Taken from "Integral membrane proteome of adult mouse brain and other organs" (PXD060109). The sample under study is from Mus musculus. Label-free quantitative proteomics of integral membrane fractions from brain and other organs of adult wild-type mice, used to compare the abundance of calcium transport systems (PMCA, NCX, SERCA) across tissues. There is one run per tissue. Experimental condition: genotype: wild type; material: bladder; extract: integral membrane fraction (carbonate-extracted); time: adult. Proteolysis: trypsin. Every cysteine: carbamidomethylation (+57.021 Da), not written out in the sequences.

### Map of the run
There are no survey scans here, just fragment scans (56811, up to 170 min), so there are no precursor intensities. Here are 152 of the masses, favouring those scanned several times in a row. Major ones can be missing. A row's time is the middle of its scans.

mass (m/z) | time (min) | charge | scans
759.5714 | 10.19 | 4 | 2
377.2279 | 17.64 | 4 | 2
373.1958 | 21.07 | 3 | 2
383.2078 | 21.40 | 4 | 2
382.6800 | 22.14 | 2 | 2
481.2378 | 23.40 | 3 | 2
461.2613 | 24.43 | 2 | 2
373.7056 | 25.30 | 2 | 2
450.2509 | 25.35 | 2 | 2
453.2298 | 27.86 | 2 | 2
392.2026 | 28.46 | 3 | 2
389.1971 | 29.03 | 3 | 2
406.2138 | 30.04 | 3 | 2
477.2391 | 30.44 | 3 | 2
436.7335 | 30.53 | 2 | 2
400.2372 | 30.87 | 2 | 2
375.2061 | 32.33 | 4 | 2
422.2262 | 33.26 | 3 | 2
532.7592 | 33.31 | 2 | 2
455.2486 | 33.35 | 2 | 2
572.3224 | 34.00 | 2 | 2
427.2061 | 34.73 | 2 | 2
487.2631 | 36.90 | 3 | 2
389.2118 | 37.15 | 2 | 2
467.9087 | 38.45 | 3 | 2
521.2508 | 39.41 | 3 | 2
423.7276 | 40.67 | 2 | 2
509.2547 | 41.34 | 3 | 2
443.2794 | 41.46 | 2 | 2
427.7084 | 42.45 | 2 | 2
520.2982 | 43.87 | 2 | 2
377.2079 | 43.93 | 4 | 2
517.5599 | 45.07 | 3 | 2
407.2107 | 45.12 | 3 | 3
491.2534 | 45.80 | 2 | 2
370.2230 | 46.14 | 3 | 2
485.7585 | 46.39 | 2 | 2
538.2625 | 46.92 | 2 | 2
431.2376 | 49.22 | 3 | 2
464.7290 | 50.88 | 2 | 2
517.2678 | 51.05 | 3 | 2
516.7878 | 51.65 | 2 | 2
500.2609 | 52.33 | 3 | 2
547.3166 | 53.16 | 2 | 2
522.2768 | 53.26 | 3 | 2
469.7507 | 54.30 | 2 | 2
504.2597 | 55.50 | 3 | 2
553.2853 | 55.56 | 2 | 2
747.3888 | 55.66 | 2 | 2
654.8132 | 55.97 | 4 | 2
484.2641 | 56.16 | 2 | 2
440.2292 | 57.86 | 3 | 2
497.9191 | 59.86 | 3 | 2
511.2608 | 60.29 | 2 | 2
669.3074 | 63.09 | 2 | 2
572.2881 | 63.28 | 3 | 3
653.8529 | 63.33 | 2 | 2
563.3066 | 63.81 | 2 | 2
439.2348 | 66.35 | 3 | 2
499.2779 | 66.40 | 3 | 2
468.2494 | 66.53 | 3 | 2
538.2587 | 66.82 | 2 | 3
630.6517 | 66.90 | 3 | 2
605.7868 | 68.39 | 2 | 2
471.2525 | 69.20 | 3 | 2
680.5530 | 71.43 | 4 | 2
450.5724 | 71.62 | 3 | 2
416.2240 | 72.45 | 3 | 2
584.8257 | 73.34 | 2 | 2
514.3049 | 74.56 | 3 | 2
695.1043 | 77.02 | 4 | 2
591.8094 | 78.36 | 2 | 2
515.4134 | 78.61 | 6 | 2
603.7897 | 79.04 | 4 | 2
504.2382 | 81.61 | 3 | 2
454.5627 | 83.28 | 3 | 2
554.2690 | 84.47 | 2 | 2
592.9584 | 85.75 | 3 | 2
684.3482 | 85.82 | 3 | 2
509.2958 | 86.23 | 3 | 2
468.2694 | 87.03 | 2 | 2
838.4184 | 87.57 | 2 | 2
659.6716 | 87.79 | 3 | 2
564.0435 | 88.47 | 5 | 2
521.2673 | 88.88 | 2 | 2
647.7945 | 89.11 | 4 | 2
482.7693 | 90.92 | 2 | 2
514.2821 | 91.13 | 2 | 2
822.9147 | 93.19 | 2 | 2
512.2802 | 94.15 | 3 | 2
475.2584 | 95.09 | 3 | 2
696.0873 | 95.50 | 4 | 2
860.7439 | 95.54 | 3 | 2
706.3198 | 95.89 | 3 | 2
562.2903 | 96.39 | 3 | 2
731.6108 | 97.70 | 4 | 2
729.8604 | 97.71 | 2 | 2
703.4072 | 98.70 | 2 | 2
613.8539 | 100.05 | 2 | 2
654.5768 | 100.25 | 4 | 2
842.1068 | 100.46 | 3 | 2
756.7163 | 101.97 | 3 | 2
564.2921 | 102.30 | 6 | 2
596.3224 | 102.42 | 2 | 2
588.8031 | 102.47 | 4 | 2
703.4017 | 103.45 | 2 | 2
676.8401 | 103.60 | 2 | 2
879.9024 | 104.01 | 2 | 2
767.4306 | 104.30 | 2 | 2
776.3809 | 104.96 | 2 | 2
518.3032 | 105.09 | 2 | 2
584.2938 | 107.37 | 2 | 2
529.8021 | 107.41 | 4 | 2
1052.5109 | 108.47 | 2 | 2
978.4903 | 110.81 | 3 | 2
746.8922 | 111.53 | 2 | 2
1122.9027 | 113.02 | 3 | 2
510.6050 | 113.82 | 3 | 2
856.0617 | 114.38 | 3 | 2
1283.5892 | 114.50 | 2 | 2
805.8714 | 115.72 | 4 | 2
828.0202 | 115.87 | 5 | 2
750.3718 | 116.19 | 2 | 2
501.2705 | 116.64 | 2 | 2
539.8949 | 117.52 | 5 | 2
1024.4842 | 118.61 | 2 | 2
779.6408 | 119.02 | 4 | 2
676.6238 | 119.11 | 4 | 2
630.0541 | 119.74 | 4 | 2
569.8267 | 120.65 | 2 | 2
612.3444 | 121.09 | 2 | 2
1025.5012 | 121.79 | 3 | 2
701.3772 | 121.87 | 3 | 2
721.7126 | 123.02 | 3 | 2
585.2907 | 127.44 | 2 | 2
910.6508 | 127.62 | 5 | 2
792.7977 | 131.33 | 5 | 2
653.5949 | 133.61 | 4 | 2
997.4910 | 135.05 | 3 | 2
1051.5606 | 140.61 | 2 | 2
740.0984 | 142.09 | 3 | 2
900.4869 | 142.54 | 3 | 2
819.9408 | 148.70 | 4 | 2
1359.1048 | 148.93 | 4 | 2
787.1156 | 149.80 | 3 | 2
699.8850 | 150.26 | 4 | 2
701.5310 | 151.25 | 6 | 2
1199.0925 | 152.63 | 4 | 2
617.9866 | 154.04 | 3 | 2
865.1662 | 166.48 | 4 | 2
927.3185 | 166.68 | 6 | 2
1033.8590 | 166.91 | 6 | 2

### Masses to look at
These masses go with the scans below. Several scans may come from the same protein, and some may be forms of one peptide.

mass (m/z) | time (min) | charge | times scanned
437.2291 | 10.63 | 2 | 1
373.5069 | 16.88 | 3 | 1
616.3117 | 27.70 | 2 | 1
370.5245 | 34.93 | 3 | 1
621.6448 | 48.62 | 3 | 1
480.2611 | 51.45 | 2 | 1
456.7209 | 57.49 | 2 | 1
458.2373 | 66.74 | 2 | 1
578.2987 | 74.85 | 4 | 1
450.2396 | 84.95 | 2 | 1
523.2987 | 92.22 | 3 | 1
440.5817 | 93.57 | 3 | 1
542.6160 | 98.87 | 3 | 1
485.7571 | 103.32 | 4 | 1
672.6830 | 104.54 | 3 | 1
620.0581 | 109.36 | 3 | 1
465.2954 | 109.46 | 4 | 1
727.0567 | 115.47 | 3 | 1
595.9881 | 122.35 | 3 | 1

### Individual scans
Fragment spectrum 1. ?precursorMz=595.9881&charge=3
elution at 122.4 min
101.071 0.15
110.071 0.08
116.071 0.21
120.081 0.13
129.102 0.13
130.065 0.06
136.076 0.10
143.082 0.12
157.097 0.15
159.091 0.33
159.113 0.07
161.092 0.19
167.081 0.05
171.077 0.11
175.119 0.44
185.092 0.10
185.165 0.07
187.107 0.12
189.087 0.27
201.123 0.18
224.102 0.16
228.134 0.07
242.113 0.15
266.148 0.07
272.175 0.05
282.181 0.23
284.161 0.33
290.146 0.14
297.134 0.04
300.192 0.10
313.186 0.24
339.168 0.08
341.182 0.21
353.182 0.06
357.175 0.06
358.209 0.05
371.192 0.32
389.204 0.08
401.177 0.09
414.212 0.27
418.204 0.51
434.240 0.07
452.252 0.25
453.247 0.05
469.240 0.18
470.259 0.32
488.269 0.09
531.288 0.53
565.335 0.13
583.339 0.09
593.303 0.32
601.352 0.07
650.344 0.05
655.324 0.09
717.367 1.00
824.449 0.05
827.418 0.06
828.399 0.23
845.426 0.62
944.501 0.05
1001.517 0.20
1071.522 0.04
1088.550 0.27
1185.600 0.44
Sequence: STLSVIPSGVQWIQDR
Conf.: near certain
Other contenders: nothing close
Assignments: 101.071 imm Q, 129.102 int GV-28, 157.097 int GV, 159.091 imm W, 159.113 int SV-28, 161.092 a2, 167.081 int PS-18, 171.077 b2-18, 175.119 y1, 185.092 int PS, 187.107 int SV, 189.087 b2, 201.123 int LS, 224.102 int PSG-18, 228.134 int VQ, 242.113 int PSG, 266.148 y4^2+, 282.181 int LSV-18, 284.161 b3-18, 290.146 y2, 300.192 int LSV, 341.182 int PSGV, 357.175 int IQD, 371.192 b4-18, 389.204 b4, 401.177 y3-17, 414.212 y6-18^2+, 418.204 y3, 469.240 int PSGVQ, 470.259 b5-18, 488.269 b5, 531.288 y4, 583.339 b6-18, 593.303 y10^2+, 601.352 b6, 655.324 int PSGVQW, 717.367 y5, 824.449 b9-18, 827.418 y6-18, 828.399 y6-17, 845.426 y6, 944.501 y7, 1001.517 y8, 1071.522 y9-17, 1088.550 y9, 1185.600 y10

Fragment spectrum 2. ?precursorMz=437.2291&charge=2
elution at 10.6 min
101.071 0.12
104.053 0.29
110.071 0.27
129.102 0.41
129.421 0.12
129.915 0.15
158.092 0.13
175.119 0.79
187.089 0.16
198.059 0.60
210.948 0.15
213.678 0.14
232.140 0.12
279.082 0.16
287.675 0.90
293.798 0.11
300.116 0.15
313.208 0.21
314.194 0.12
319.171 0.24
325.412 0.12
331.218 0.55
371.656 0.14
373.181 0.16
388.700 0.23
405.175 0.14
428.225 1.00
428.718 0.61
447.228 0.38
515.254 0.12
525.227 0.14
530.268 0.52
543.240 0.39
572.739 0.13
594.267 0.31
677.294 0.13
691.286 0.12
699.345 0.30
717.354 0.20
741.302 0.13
Sequence: unassigned

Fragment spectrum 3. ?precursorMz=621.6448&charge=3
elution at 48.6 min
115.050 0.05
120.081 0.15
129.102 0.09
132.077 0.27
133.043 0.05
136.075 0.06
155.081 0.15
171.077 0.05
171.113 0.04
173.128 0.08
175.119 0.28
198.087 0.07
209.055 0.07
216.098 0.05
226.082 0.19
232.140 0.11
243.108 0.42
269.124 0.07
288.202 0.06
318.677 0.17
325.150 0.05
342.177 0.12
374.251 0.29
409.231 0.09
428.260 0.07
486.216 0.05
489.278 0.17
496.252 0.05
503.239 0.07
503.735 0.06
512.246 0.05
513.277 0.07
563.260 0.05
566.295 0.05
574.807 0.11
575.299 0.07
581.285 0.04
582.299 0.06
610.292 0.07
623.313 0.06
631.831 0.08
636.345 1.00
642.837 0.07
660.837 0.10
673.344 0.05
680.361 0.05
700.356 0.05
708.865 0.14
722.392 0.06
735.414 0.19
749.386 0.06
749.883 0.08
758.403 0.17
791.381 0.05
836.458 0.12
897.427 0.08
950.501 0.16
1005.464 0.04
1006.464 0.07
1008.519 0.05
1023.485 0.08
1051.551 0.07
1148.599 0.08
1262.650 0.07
Sequence: unknown

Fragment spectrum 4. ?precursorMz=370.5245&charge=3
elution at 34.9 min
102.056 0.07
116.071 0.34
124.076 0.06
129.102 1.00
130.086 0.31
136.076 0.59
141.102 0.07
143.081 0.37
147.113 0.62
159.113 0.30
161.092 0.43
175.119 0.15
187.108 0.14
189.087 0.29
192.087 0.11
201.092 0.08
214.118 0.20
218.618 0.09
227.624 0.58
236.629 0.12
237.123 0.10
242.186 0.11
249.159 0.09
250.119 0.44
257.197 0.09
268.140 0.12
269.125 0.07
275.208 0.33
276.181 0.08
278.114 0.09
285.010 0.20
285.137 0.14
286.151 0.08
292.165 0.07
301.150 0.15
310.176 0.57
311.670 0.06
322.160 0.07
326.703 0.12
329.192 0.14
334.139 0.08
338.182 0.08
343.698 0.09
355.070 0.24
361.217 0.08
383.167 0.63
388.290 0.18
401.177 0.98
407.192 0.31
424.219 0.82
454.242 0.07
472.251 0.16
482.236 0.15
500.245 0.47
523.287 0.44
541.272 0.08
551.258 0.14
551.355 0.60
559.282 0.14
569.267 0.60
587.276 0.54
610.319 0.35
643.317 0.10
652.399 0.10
Sequence: ERDVSVNYK
Conf.: near certain
Other contenders: nothing close
Assignments: 102.056 a1, 129.102 y1-18, 130.086 y1-17, 136.076 imm Y, 147.113 y1, 159.113 int VS-28, 187.108 int VS, 192.087 b3-18^2+, 201.092 b3^2+, 214.118 int VN, 250.119 int NY-28, 268.140 b2-18, 269.125 b2-17, 278.114 int NY, 285.137 b5-18^2+, 286.151 b2, 292.165 y2-18, 301.150 int SVN, 310.176 y2, 383.167 b3-18, 401.177 b3, 407.192 y3-17, 424.219 y3, 472.251 a4, 500.245 b4, 523.287 y4, 559.282 a5, 569.267 b5-18, 587.276 b5, 610.319 y5

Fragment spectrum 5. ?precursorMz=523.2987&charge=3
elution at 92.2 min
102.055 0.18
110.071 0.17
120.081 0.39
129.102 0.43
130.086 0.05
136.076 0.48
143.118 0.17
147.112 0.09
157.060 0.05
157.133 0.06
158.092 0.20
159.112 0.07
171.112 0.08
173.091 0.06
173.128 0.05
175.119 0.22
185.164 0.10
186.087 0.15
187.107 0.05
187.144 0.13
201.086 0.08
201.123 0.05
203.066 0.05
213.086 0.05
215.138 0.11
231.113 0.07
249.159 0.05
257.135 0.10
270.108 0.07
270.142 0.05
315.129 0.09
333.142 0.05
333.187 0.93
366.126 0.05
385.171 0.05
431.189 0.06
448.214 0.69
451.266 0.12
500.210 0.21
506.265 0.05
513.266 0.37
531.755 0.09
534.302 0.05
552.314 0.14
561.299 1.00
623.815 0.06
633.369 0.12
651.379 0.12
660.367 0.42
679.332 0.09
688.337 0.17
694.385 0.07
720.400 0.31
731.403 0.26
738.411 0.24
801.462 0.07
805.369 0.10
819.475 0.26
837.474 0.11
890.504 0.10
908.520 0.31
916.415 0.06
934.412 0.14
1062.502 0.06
Sequence: TLVHTVSVAVIDGTR
Conf.: near certain
Other contenders: nothing close
Assignments: 110.071 imm H, 143.118 int VA-28, 158.092 y1-17, 159.112 int VS-28, 171.112 int VA, 173.128 int TV-28, 175.119 y1, 187.107 int VS, 187.144 a2, 201.123 int TV, 215.138 b2, 333.187 y3, 431.189 y4-17, 448.214 y4, 451.266 b4, 534.302 b5-18, 552.314 b5, 561.299 y5, 633.369 b6-18, 651.379 b6, 660.367 y6, 720.400 b7-18, 731.403 y7, 738.411 b7, 819.475 b8-18, 837.474 b8, 890.504 b9-18, 908.520 b9

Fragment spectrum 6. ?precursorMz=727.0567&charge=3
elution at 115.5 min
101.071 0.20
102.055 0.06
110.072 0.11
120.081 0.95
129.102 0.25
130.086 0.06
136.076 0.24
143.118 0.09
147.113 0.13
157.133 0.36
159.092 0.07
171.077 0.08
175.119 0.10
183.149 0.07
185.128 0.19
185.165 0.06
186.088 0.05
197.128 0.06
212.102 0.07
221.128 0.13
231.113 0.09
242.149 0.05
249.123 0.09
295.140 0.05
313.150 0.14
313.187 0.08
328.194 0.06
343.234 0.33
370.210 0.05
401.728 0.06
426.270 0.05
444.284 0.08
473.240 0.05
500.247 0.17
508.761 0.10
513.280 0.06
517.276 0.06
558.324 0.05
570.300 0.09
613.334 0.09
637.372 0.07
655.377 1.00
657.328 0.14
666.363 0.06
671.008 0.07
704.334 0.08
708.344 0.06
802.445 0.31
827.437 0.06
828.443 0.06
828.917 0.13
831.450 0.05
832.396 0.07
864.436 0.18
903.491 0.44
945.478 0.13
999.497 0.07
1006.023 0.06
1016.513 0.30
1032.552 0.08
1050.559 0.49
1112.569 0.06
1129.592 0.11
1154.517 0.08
Sequence: ALQGFKEGNALFTFPNTPVK
Conf.: near certain
Other contenders: nothing close
Assignments: 101.071 imm Q, 102.055 imm E, 120.081 imm F, 129.102 y1-18, 130.086 y1-17, 147.113 y1, 157.133 a2, 185.128 b2, 186.088 int QG, 197.128 int PV, 212.102 int PN, 221.128 int FT-28, 231.113 int FT-18, 242.149 int LQ, 249.123 int FT, 295.140 int PNT-18, 313.150 int PNT, 313.187 b3, 328.194 y6^2+, 343.234 y3, 370.210 b4, 401.728 y7^2+, 426.270 y4-18, 444.284 y4, 473.240 b9^2+, 500.247 b5-17, 508.761 b10^2+, 517.276 b5, 558.324 y5, 637.372 y6-18, 655.377 y6, 802.445 y7, 903.491 y8, 945.478 b9, 999.497 b10-17, 1016.513 b10, 1032.552 y9-18, 1050.559 y9, 1112.569 b11-17, 1129.592 b11

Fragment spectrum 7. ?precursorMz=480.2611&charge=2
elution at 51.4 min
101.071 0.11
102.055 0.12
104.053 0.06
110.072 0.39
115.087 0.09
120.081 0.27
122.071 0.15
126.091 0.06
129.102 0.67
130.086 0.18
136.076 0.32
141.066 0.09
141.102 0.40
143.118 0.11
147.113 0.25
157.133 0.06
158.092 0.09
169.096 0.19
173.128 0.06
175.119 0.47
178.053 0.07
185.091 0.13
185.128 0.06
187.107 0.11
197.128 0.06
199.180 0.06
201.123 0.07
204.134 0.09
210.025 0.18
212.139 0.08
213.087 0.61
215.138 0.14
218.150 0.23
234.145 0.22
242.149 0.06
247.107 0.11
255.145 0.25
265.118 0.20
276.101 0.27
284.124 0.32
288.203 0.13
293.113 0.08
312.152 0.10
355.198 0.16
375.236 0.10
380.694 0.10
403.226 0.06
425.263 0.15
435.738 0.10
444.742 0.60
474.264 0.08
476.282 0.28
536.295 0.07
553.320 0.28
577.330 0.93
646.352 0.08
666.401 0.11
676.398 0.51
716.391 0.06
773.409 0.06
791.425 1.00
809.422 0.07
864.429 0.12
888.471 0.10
Sequence: APDVTTLSR
Conf.: near certain
Other contenders: nothing close
Assignments: 141.102 a2, 158.092 y1-17, 169.096 b2, 173.128 int VT-28, 175.119 y1, 185.091 int PD-28, 197.128 int TL-18, 201.123 int VT, 213.087 int PD, 215.138 int TL, 284.124 b3, 375.236 y3, 435.738 y8-18^2+, 444.742 y8^2+, 476.282 y4, 577.330 y5, 676.398 y6, 773.409 y7-18, 791.425 y7, 888.471 y8

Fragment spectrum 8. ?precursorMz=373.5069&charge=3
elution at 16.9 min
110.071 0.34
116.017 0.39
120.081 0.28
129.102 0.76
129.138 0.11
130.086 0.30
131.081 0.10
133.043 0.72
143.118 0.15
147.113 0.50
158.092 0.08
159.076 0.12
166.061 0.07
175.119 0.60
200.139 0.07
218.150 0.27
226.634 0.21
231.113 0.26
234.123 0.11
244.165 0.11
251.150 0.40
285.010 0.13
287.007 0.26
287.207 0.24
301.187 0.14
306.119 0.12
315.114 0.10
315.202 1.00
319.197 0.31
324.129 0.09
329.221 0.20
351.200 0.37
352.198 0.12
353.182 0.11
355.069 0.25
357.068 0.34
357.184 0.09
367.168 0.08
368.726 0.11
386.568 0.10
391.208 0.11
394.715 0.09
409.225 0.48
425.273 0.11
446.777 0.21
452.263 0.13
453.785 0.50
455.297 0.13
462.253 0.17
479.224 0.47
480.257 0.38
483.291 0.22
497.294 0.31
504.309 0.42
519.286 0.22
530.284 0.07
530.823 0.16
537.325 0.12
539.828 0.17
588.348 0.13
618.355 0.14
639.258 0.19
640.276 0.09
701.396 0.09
Sequence: LHTGACCTAK
Conf.: near certain
Other contenders: nothing close
Assignments: 110.071 imm H, 129.102 y1-18, 130.086 y1-17, 133.043 imm C(cam), 147.113 y1, 200.139 y2-18, 218.150 y2, 231.113 y4-18^2+, 251.150 b2, 301.187 y3-18, 319.197 y3, 352.198 b3, 391.208 b4-18, 452.263 a5, 479.224 y4, 480.257 b5, 639.258 y5

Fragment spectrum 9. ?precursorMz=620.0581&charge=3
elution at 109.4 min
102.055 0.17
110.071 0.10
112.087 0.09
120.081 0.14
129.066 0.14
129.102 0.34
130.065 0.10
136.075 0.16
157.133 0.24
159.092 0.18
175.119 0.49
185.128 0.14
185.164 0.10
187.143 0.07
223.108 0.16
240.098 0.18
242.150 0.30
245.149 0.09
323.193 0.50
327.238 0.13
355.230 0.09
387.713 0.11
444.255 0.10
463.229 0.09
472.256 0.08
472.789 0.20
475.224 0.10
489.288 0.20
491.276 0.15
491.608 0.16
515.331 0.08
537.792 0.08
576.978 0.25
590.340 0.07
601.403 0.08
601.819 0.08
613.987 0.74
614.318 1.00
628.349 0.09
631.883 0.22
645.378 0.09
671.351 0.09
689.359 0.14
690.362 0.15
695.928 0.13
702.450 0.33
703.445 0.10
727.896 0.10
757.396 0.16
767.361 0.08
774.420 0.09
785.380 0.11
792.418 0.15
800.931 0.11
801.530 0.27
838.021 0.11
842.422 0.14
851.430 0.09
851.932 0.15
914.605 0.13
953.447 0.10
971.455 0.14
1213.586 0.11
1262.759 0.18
Sequence: LAGLLKPGGHLVTLVTLR
Conf.: near certain
Other contenders: nothing close
Assignments: 110.071 imm H, 112.087 imm R-17, 157.133 a2, 175.119 y1, 185.128 b2, 242.150 b3, 327.238 a4, 355.230 b4, 472.789 b10^2+, 601.403 y5, 631.883 y12^2+, 695.928 y13^2+, 702.450 y6, 914.605 y8, 1262.759 y12

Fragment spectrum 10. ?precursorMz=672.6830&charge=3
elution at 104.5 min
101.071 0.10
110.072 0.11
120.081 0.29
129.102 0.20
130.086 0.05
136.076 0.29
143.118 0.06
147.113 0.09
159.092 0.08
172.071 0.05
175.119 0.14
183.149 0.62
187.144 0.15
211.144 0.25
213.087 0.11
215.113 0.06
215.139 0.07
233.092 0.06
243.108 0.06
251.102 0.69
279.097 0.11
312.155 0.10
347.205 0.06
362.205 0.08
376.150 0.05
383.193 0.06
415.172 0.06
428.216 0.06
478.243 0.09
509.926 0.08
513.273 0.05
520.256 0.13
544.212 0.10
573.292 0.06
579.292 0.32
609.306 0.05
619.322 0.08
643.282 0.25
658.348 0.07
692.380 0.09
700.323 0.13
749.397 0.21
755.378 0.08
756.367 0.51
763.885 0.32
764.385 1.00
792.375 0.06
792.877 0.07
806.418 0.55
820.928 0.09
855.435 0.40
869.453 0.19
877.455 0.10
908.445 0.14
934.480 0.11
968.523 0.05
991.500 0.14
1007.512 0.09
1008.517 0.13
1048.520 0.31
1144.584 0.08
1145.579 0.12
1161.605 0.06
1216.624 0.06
Sequence: NHYEVLVLGGGAGGITMATR
Conf.: near certain
Other contenders: nothing close
Assignments: 110.072 imm H, 136.076 imm Y, 172.071 int GGG, 175.119 y1, 187.144 int IT-28, 215.139 int IT, 243.108 int GGGA, 347.205 y3, 415.172 b3, 428.216 b7^2+, 478.243 y4, 513.273 b9^2+, 544.212 b4, 579.292 y5, 643.282 b5, 692.380 y6, 749.397 y7, 756.367 b6, 806.418 y8, 855.435 b7, 877.455 y9, 934.480 y10, 968.523 b8, 991.500 y11, 1008.517 b9-17, 1048.520 y12, 1144.584 y13-17, 1161.605 y13

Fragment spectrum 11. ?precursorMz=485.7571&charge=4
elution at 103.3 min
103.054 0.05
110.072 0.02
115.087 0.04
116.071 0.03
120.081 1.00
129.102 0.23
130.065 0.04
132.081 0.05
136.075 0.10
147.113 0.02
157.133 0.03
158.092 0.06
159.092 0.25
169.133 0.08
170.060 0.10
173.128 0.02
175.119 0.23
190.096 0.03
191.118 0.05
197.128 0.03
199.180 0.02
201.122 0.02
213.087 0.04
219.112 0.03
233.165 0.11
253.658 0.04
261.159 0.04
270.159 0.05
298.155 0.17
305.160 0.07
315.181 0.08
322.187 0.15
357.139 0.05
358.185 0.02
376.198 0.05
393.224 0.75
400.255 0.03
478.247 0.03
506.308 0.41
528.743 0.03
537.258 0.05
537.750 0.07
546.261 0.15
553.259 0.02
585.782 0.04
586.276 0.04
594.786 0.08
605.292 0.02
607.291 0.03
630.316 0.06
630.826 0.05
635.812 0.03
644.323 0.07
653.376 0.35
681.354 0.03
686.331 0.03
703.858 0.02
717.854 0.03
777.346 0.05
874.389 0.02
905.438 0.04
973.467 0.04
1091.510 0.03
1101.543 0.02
Sequence: WKYEKPDGSPVFIAFR
Conf.: near certain
Other contenders: nothing close
Assignments: 120.081 imm F, 136.075 imm Y, 158.092 b2^2+, 159.092 imm W, 169.133 int PV-28, 175.119 y1, 191.118 int AF-28, 197.128 int PV, 213.087 int PD, 219.112 int AF, 233.165 int FI-28, 253.658 y4^2+, 261.159 int FI, 298.155 b2-17, 305.160 y2-17, 315.181 b2, 322.187 y2, 357.139 int PDGS, 376.198 y3-17, 393.224 y3, 478.247 b3, 506.308 y4, 537.258 b9-18^2+, 537.750 b9-17^2+, 546.261 b9^2+, 553.259 int PDGSPV, 585.782 b10-18^2+, 586.276 b10-17^2+, 594.786 b10^2+, 607.291 b4, 635.812 b11-17^2+, 644.323 b11^2+, 653.376 y5, 717.854 b12^2+, 1091.510 b9

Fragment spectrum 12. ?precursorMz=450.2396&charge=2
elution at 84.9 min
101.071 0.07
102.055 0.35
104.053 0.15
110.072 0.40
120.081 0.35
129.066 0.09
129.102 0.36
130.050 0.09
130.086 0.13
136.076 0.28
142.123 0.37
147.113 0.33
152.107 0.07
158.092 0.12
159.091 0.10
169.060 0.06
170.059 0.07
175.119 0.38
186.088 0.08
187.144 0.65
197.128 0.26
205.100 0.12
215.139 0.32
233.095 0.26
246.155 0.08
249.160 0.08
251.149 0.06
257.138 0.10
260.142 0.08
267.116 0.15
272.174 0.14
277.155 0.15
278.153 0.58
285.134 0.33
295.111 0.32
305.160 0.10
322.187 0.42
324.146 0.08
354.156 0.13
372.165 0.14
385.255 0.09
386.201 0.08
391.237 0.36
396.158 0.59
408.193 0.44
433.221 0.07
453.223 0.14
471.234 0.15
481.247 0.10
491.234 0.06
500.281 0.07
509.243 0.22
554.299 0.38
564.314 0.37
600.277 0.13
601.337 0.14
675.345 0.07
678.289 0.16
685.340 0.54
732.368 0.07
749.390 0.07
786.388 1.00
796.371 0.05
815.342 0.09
Sequence: ITMYLMK
Conf.: near certain
Other contenders: nothing close
Assignments: 104.053 imm M, 129.102 y1-18, 130.086 y1-17, 136.076 imm Y, 147.113 y1, 187.144 a2, 197.128 b2-18, 215.139 b2, 260.142 y2-18, 278.153 y2, 391.237 y3, 396.158 int TMY, 408.193 int MYL, 481.247 a4, 491.234 b4-18, 509.243 b4, 554.299 y4, 685.340 y5, 786.388 y6

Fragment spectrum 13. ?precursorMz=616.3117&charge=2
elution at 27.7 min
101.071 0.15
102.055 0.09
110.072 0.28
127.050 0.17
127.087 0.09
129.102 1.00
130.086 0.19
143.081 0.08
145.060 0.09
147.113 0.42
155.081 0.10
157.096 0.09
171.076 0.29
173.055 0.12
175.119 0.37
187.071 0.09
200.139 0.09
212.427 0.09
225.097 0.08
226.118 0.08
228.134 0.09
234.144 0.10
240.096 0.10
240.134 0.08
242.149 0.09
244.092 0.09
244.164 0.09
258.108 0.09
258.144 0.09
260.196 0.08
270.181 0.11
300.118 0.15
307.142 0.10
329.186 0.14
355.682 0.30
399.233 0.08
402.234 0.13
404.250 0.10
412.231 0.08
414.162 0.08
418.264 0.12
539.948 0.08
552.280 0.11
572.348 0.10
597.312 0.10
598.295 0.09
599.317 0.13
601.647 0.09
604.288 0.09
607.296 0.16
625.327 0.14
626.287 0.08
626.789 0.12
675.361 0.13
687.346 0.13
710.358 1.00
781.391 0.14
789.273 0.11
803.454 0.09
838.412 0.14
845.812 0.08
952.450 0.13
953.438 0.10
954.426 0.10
Sequence: [-17.0265]-QSTEKQEGTLK
Conf.: near certain
Other contenders: nothing close
Assignments: 101.071 imm Q, 102.055 imm E, 129.102 y1-18, 130.086 y1-17, 147.113 y1, 171.076 a2, 260.196 y2, 300.118 b3, 329.186 y6-18^2+, 402.234 y7^2+, 418.264 y4, 552.280 y10-17^2+, 607.296 parent-18^2+, 675.361 y6, 803.454 y7, 954.426 b9-18

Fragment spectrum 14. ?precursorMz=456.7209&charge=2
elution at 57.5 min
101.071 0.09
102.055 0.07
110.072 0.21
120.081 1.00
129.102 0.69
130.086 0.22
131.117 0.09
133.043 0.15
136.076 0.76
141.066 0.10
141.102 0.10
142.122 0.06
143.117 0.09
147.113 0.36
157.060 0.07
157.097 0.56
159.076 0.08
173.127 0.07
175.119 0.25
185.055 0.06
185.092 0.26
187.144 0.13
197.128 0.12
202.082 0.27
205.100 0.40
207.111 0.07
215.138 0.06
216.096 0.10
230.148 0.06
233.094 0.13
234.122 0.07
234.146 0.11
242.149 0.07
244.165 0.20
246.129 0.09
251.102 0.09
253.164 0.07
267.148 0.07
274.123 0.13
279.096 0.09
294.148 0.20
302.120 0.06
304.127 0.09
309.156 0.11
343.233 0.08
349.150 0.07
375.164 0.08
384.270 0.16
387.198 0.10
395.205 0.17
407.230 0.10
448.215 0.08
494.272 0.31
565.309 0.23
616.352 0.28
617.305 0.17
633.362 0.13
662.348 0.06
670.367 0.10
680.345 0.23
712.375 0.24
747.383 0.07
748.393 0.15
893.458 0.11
Sequence: TMCLIM[+15.9949]K
Conf.: near certain
Other contenders: nothing close
Assignments: 129.102 y1-18, 130.086 y1-17, 133.043 imm C(cam), 147.113 y1, 205.100 a2, 230.148 y2-64, 233.094 b2, 294.148 y2, 343.233 y3-64, 407.230 y3, 680.345 y5, 747.383 y6-64

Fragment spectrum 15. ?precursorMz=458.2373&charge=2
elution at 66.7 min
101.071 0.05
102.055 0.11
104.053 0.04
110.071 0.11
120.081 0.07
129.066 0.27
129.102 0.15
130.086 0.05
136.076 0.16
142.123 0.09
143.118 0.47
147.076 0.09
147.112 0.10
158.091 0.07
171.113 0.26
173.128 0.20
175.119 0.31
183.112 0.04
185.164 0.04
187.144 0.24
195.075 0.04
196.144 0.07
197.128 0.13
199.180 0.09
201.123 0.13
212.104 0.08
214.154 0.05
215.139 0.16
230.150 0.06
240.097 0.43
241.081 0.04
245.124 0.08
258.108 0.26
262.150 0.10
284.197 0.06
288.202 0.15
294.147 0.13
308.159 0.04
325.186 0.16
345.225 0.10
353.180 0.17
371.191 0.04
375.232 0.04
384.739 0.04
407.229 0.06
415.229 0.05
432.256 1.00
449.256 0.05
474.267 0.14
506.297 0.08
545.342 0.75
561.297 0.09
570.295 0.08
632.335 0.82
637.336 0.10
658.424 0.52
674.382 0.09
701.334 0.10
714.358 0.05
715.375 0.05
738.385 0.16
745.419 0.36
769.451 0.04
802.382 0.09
Relative to scan 12, the neutral mass is about 16.00 Da heavier. Recurring here: that scan's b2 and y1. Moved by the same mass: scan 12's y2 to 294.147, y3 to 407.229, y4 to 570.295, y5 to 701.334, y6 to 802.382.
Sequence: ITMYLM[+15.9949]K
Conf.: very likely
Other contenders: nothing close
Assignments: 104.053 imm M, 129.102 y1-18, 130.086 y1-17, 136.076 imm Y, 147.112 y1, 187.144 a2, 197.128 b2-18, 215.139 b2, 230.150 y2-64, 294.147 y2, 407.229 y3, 506.297 y4-64, 570.295 y4, 637.336 y5-64, 701.334 y5, 738.385 y6-64, 802.382 y6

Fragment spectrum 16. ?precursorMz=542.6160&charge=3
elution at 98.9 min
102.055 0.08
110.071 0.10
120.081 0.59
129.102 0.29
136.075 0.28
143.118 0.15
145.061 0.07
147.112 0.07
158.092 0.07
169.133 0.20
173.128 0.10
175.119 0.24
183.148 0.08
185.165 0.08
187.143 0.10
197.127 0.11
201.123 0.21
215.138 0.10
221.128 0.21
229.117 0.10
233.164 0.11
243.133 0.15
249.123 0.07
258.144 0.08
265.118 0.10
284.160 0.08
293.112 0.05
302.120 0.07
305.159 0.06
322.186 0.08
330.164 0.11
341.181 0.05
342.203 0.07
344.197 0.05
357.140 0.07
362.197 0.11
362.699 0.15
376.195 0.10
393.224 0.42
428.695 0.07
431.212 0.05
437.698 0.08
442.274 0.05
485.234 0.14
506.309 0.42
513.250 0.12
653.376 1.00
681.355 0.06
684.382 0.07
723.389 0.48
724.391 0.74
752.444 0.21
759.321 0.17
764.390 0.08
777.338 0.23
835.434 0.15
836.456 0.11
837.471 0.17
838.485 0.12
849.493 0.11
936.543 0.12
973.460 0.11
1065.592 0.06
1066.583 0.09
Compared with scan 11, the neutral mass is about 314.17 Da lighter. Shared peaks include that scan's y1, y2, y3, y4 and y5. Moved by the same mass, divided by the ion's charge: that scan's b4 to 293.112 (b2 here), b9 to 777.338 (b7 here), b10^2+ to 437.698 (b8^2+ here).
Sequence: YEKPDGSPVFIAFR
Conf.: near certain
Other contenders: nothing close
Assignments: 102.055 imm E, 120.081 imm F, 136.075 imm Y, 145.061 int GS, 158.092 y1-17, 169.133 int PV-28, 175.119 y1, 197.127 int PV, 258.144 int EK, 265.118 a2, 284.160 int SPV, 293.112 b2, 305.159 y2-17, 322.186 y2, 341.181 int KPD, 344.197 int PVF, 357.140 int PDGS, 376.195 y3-17, 393.224 y3, 428.695 b8-18^2+, 437.698 b8^2+, 506.309 y4, 653.376 y5, 752.444 y6, 759.321 b7-18, 777.338 b7, 849.493 y7, 973.460 b9

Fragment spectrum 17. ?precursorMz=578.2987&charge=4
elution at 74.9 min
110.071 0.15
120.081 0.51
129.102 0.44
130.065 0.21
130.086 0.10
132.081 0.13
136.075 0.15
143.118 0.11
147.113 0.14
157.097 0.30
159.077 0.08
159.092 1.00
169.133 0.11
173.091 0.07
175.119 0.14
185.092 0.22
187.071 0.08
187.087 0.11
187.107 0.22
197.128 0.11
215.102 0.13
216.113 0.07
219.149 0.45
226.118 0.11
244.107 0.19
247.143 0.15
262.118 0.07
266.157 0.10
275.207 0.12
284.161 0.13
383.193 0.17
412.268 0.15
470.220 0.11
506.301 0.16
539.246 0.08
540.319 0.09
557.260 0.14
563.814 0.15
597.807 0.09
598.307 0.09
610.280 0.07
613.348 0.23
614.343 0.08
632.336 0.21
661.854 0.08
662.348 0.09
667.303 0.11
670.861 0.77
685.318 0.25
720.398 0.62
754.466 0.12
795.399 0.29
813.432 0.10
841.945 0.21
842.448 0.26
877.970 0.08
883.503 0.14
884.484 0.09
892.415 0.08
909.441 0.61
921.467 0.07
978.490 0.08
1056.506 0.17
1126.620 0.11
Sequence: SPVADSAGWVDVDKETLQHKK
Conf.: near certain
Other contenders: nothing close
Assignments: 110.071 imm H, 129.102 y1-18, 130.086 y1-17, 147.113 y1, 157.097 a2, 159.077 int SA, 159.092 imm W, 169.133 int PV-28, 185.092 b2, 187.071 int AD, 187.107 int VD-28, 197.128 int PV, 215.102 int VD, 216.113 int GW-28, 244.107 int GW, 275.207 y2, 284.161 b3, 383.193 int PVAD, 412.268 y3, 470.220 b5, 506.301 y8^2+, 539.246 b6-18, 540.319 y4, 557.260 b6, 563.814 y9^2+, 610.280 b7-18, 613.348 y10^2+, 661.854 y11-18^2+, 662.348 y11-17^2+, 667.303 b8-18, 670.861 y11^2+, 685.318 b8, 720.398 y12^2+, 754.466 y6, 813.432 y13^2+, 841.945 y14^2+, 842.448 y14^2+ 13C, 883.503 y7, 978.490 y17^2+, 1126.620 y9

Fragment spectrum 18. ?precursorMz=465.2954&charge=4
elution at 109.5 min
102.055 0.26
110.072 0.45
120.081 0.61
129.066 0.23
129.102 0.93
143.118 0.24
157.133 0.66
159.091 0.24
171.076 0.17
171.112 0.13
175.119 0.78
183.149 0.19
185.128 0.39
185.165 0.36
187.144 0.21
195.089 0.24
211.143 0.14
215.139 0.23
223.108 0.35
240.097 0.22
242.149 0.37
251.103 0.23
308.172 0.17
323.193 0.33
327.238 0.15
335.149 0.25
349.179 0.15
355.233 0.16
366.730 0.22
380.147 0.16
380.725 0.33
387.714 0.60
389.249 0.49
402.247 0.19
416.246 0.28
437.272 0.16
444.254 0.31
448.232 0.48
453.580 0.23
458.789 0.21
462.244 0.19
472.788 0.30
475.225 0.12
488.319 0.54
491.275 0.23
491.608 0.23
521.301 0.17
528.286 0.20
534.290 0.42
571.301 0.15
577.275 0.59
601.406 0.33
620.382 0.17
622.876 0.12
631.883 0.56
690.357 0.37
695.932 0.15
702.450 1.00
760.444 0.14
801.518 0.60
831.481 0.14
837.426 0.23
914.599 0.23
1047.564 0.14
Same neutral mass as scan 9, at another charge and at about the same time. Recurring here: that scan's b4, b10^2+, y1, y5, y6, y8, y12^2+ and y13^2+.
Sequence: LAGLLKPGGHLVTLVTLR
Conf.: near certain
Other contenders: nothing close
Assignments: 110.072 imm H, 157.133 a2, 175.119 y1, 185.128 b2, 242.149 b3, 308.172 int GHL, 327.238 a4, 355.233 b4, 389.249 y3, 462.244 int PGGHL, 472.788 b10^2+, 488.319 y4, 601.406 y5, 620.382 b13-18^2+, 622.876 y12-18^2+, 631.883 y12^2+, 695.932 y13^2+, 702.450 y6, 801.518 y7, 914.599 y8

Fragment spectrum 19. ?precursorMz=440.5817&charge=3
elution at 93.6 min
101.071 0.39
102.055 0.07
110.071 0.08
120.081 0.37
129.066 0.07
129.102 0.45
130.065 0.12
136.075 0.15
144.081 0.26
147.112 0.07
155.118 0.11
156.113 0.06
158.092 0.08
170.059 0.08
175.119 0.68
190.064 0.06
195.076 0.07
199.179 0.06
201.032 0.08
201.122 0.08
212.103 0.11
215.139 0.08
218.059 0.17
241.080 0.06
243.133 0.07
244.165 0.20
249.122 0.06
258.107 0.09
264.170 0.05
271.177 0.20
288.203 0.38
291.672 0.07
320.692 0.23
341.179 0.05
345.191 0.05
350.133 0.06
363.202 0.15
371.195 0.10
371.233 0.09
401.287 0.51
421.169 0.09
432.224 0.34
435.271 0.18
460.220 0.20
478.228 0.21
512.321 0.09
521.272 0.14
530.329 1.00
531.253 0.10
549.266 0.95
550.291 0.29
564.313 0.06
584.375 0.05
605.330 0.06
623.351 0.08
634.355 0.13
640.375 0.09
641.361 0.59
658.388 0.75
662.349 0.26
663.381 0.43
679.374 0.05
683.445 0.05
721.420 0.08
Sequence: KYADALQEIIR
Conf.: near certain
Other contenders: nothing close
Assignments: 101.071 imm Q, 102.055 imm E, 136.075 imm Y, 158.092 y1-17, 175.119 y1, 215.139 int EI-28, 243.133 int EI, 258.107 int QE, 264.170 a2, 271.177 y2-17, 288.203 y2, 320.692 y5-18^2+, 345.191 b3-18, 350.133 int YAD, 363.202 b3, 371.195 int LQE, 401.287 y3, 421.169 int YADA, 460.220 b4-18, 478.228 b4, 512.321 y4-18, 521.272 a5, 530.329 y4, 531.253 b5-18, 549.266 b5, 564.313 b10-18^2+, 634.355 a6, 640.375 y5-18, 641.361 y5-17, 658.388 y5, 662.349 b6

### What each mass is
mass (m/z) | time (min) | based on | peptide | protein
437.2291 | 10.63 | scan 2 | unknown | -
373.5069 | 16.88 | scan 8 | LHTGACCTAK | Sqor
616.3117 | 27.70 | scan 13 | [-17.0265]-QSTEKQEGTLK | Akap12
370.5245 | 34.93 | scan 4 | ERDVSVNYK | Sqor
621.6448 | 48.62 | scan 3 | unknown | -
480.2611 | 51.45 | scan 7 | APDVTTLSR | Ncstn
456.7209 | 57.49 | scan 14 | TMCLIM[+15.9949]K | Sqor
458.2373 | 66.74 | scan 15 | ITMYLM[+15.9949]K | Sqor
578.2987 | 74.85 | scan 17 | SPVADSAGWVDVDKETLQHKK | Sqor
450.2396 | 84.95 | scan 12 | ITMYLMK | Sqor
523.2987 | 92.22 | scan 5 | TLVHTVSVAVIDGTR | Akap12
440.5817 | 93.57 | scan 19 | KYADALQEIIR | Sqor
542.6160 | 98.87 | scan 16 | YEKPDGSPVFIAFR | Alcam
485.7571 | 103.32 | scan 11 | WKYEKPDGSPVFIAFR | Alcam
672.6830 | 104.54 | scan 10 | NHYEVLVLGGGAGGITMATR | Sqor
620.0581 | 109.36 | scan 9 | LAGLLKPGGHLVTLVTLR | Inmt
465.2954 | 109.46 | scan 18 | LAGLLKPGGHLVTLVTLR | Inmt
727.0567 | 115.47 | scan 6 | ALQGFKEGNALFTFPNTPVK | Sqor
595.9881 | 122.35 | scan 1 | STLSVIPSGVQWIQDR | Sqor

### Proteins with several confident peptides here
- Scans 1, 4, 6, 8, 10, 12, 14, 15, 17 and 19: 9 peptides of Sulfide:quinone oxidoreductase, mitochondrial (Sqor, Q9R112). These scans cover residues 32-61, 102-117, 181-200, 241-260, 307-327, 359-365 and 412-418 of its 450 residues.
- Scans 5 and 13: 2 peptides of A-kinase anchor protein 12 (Akap12, Q9WTQ5). These scans cover residues 220-230 and 867-881 of its 1684 residues.
- Scans 11 and 16: 2 peptides of CD166 antigen (Alcam, Q61490). These scans cover residues 56-71 of its 583 residues.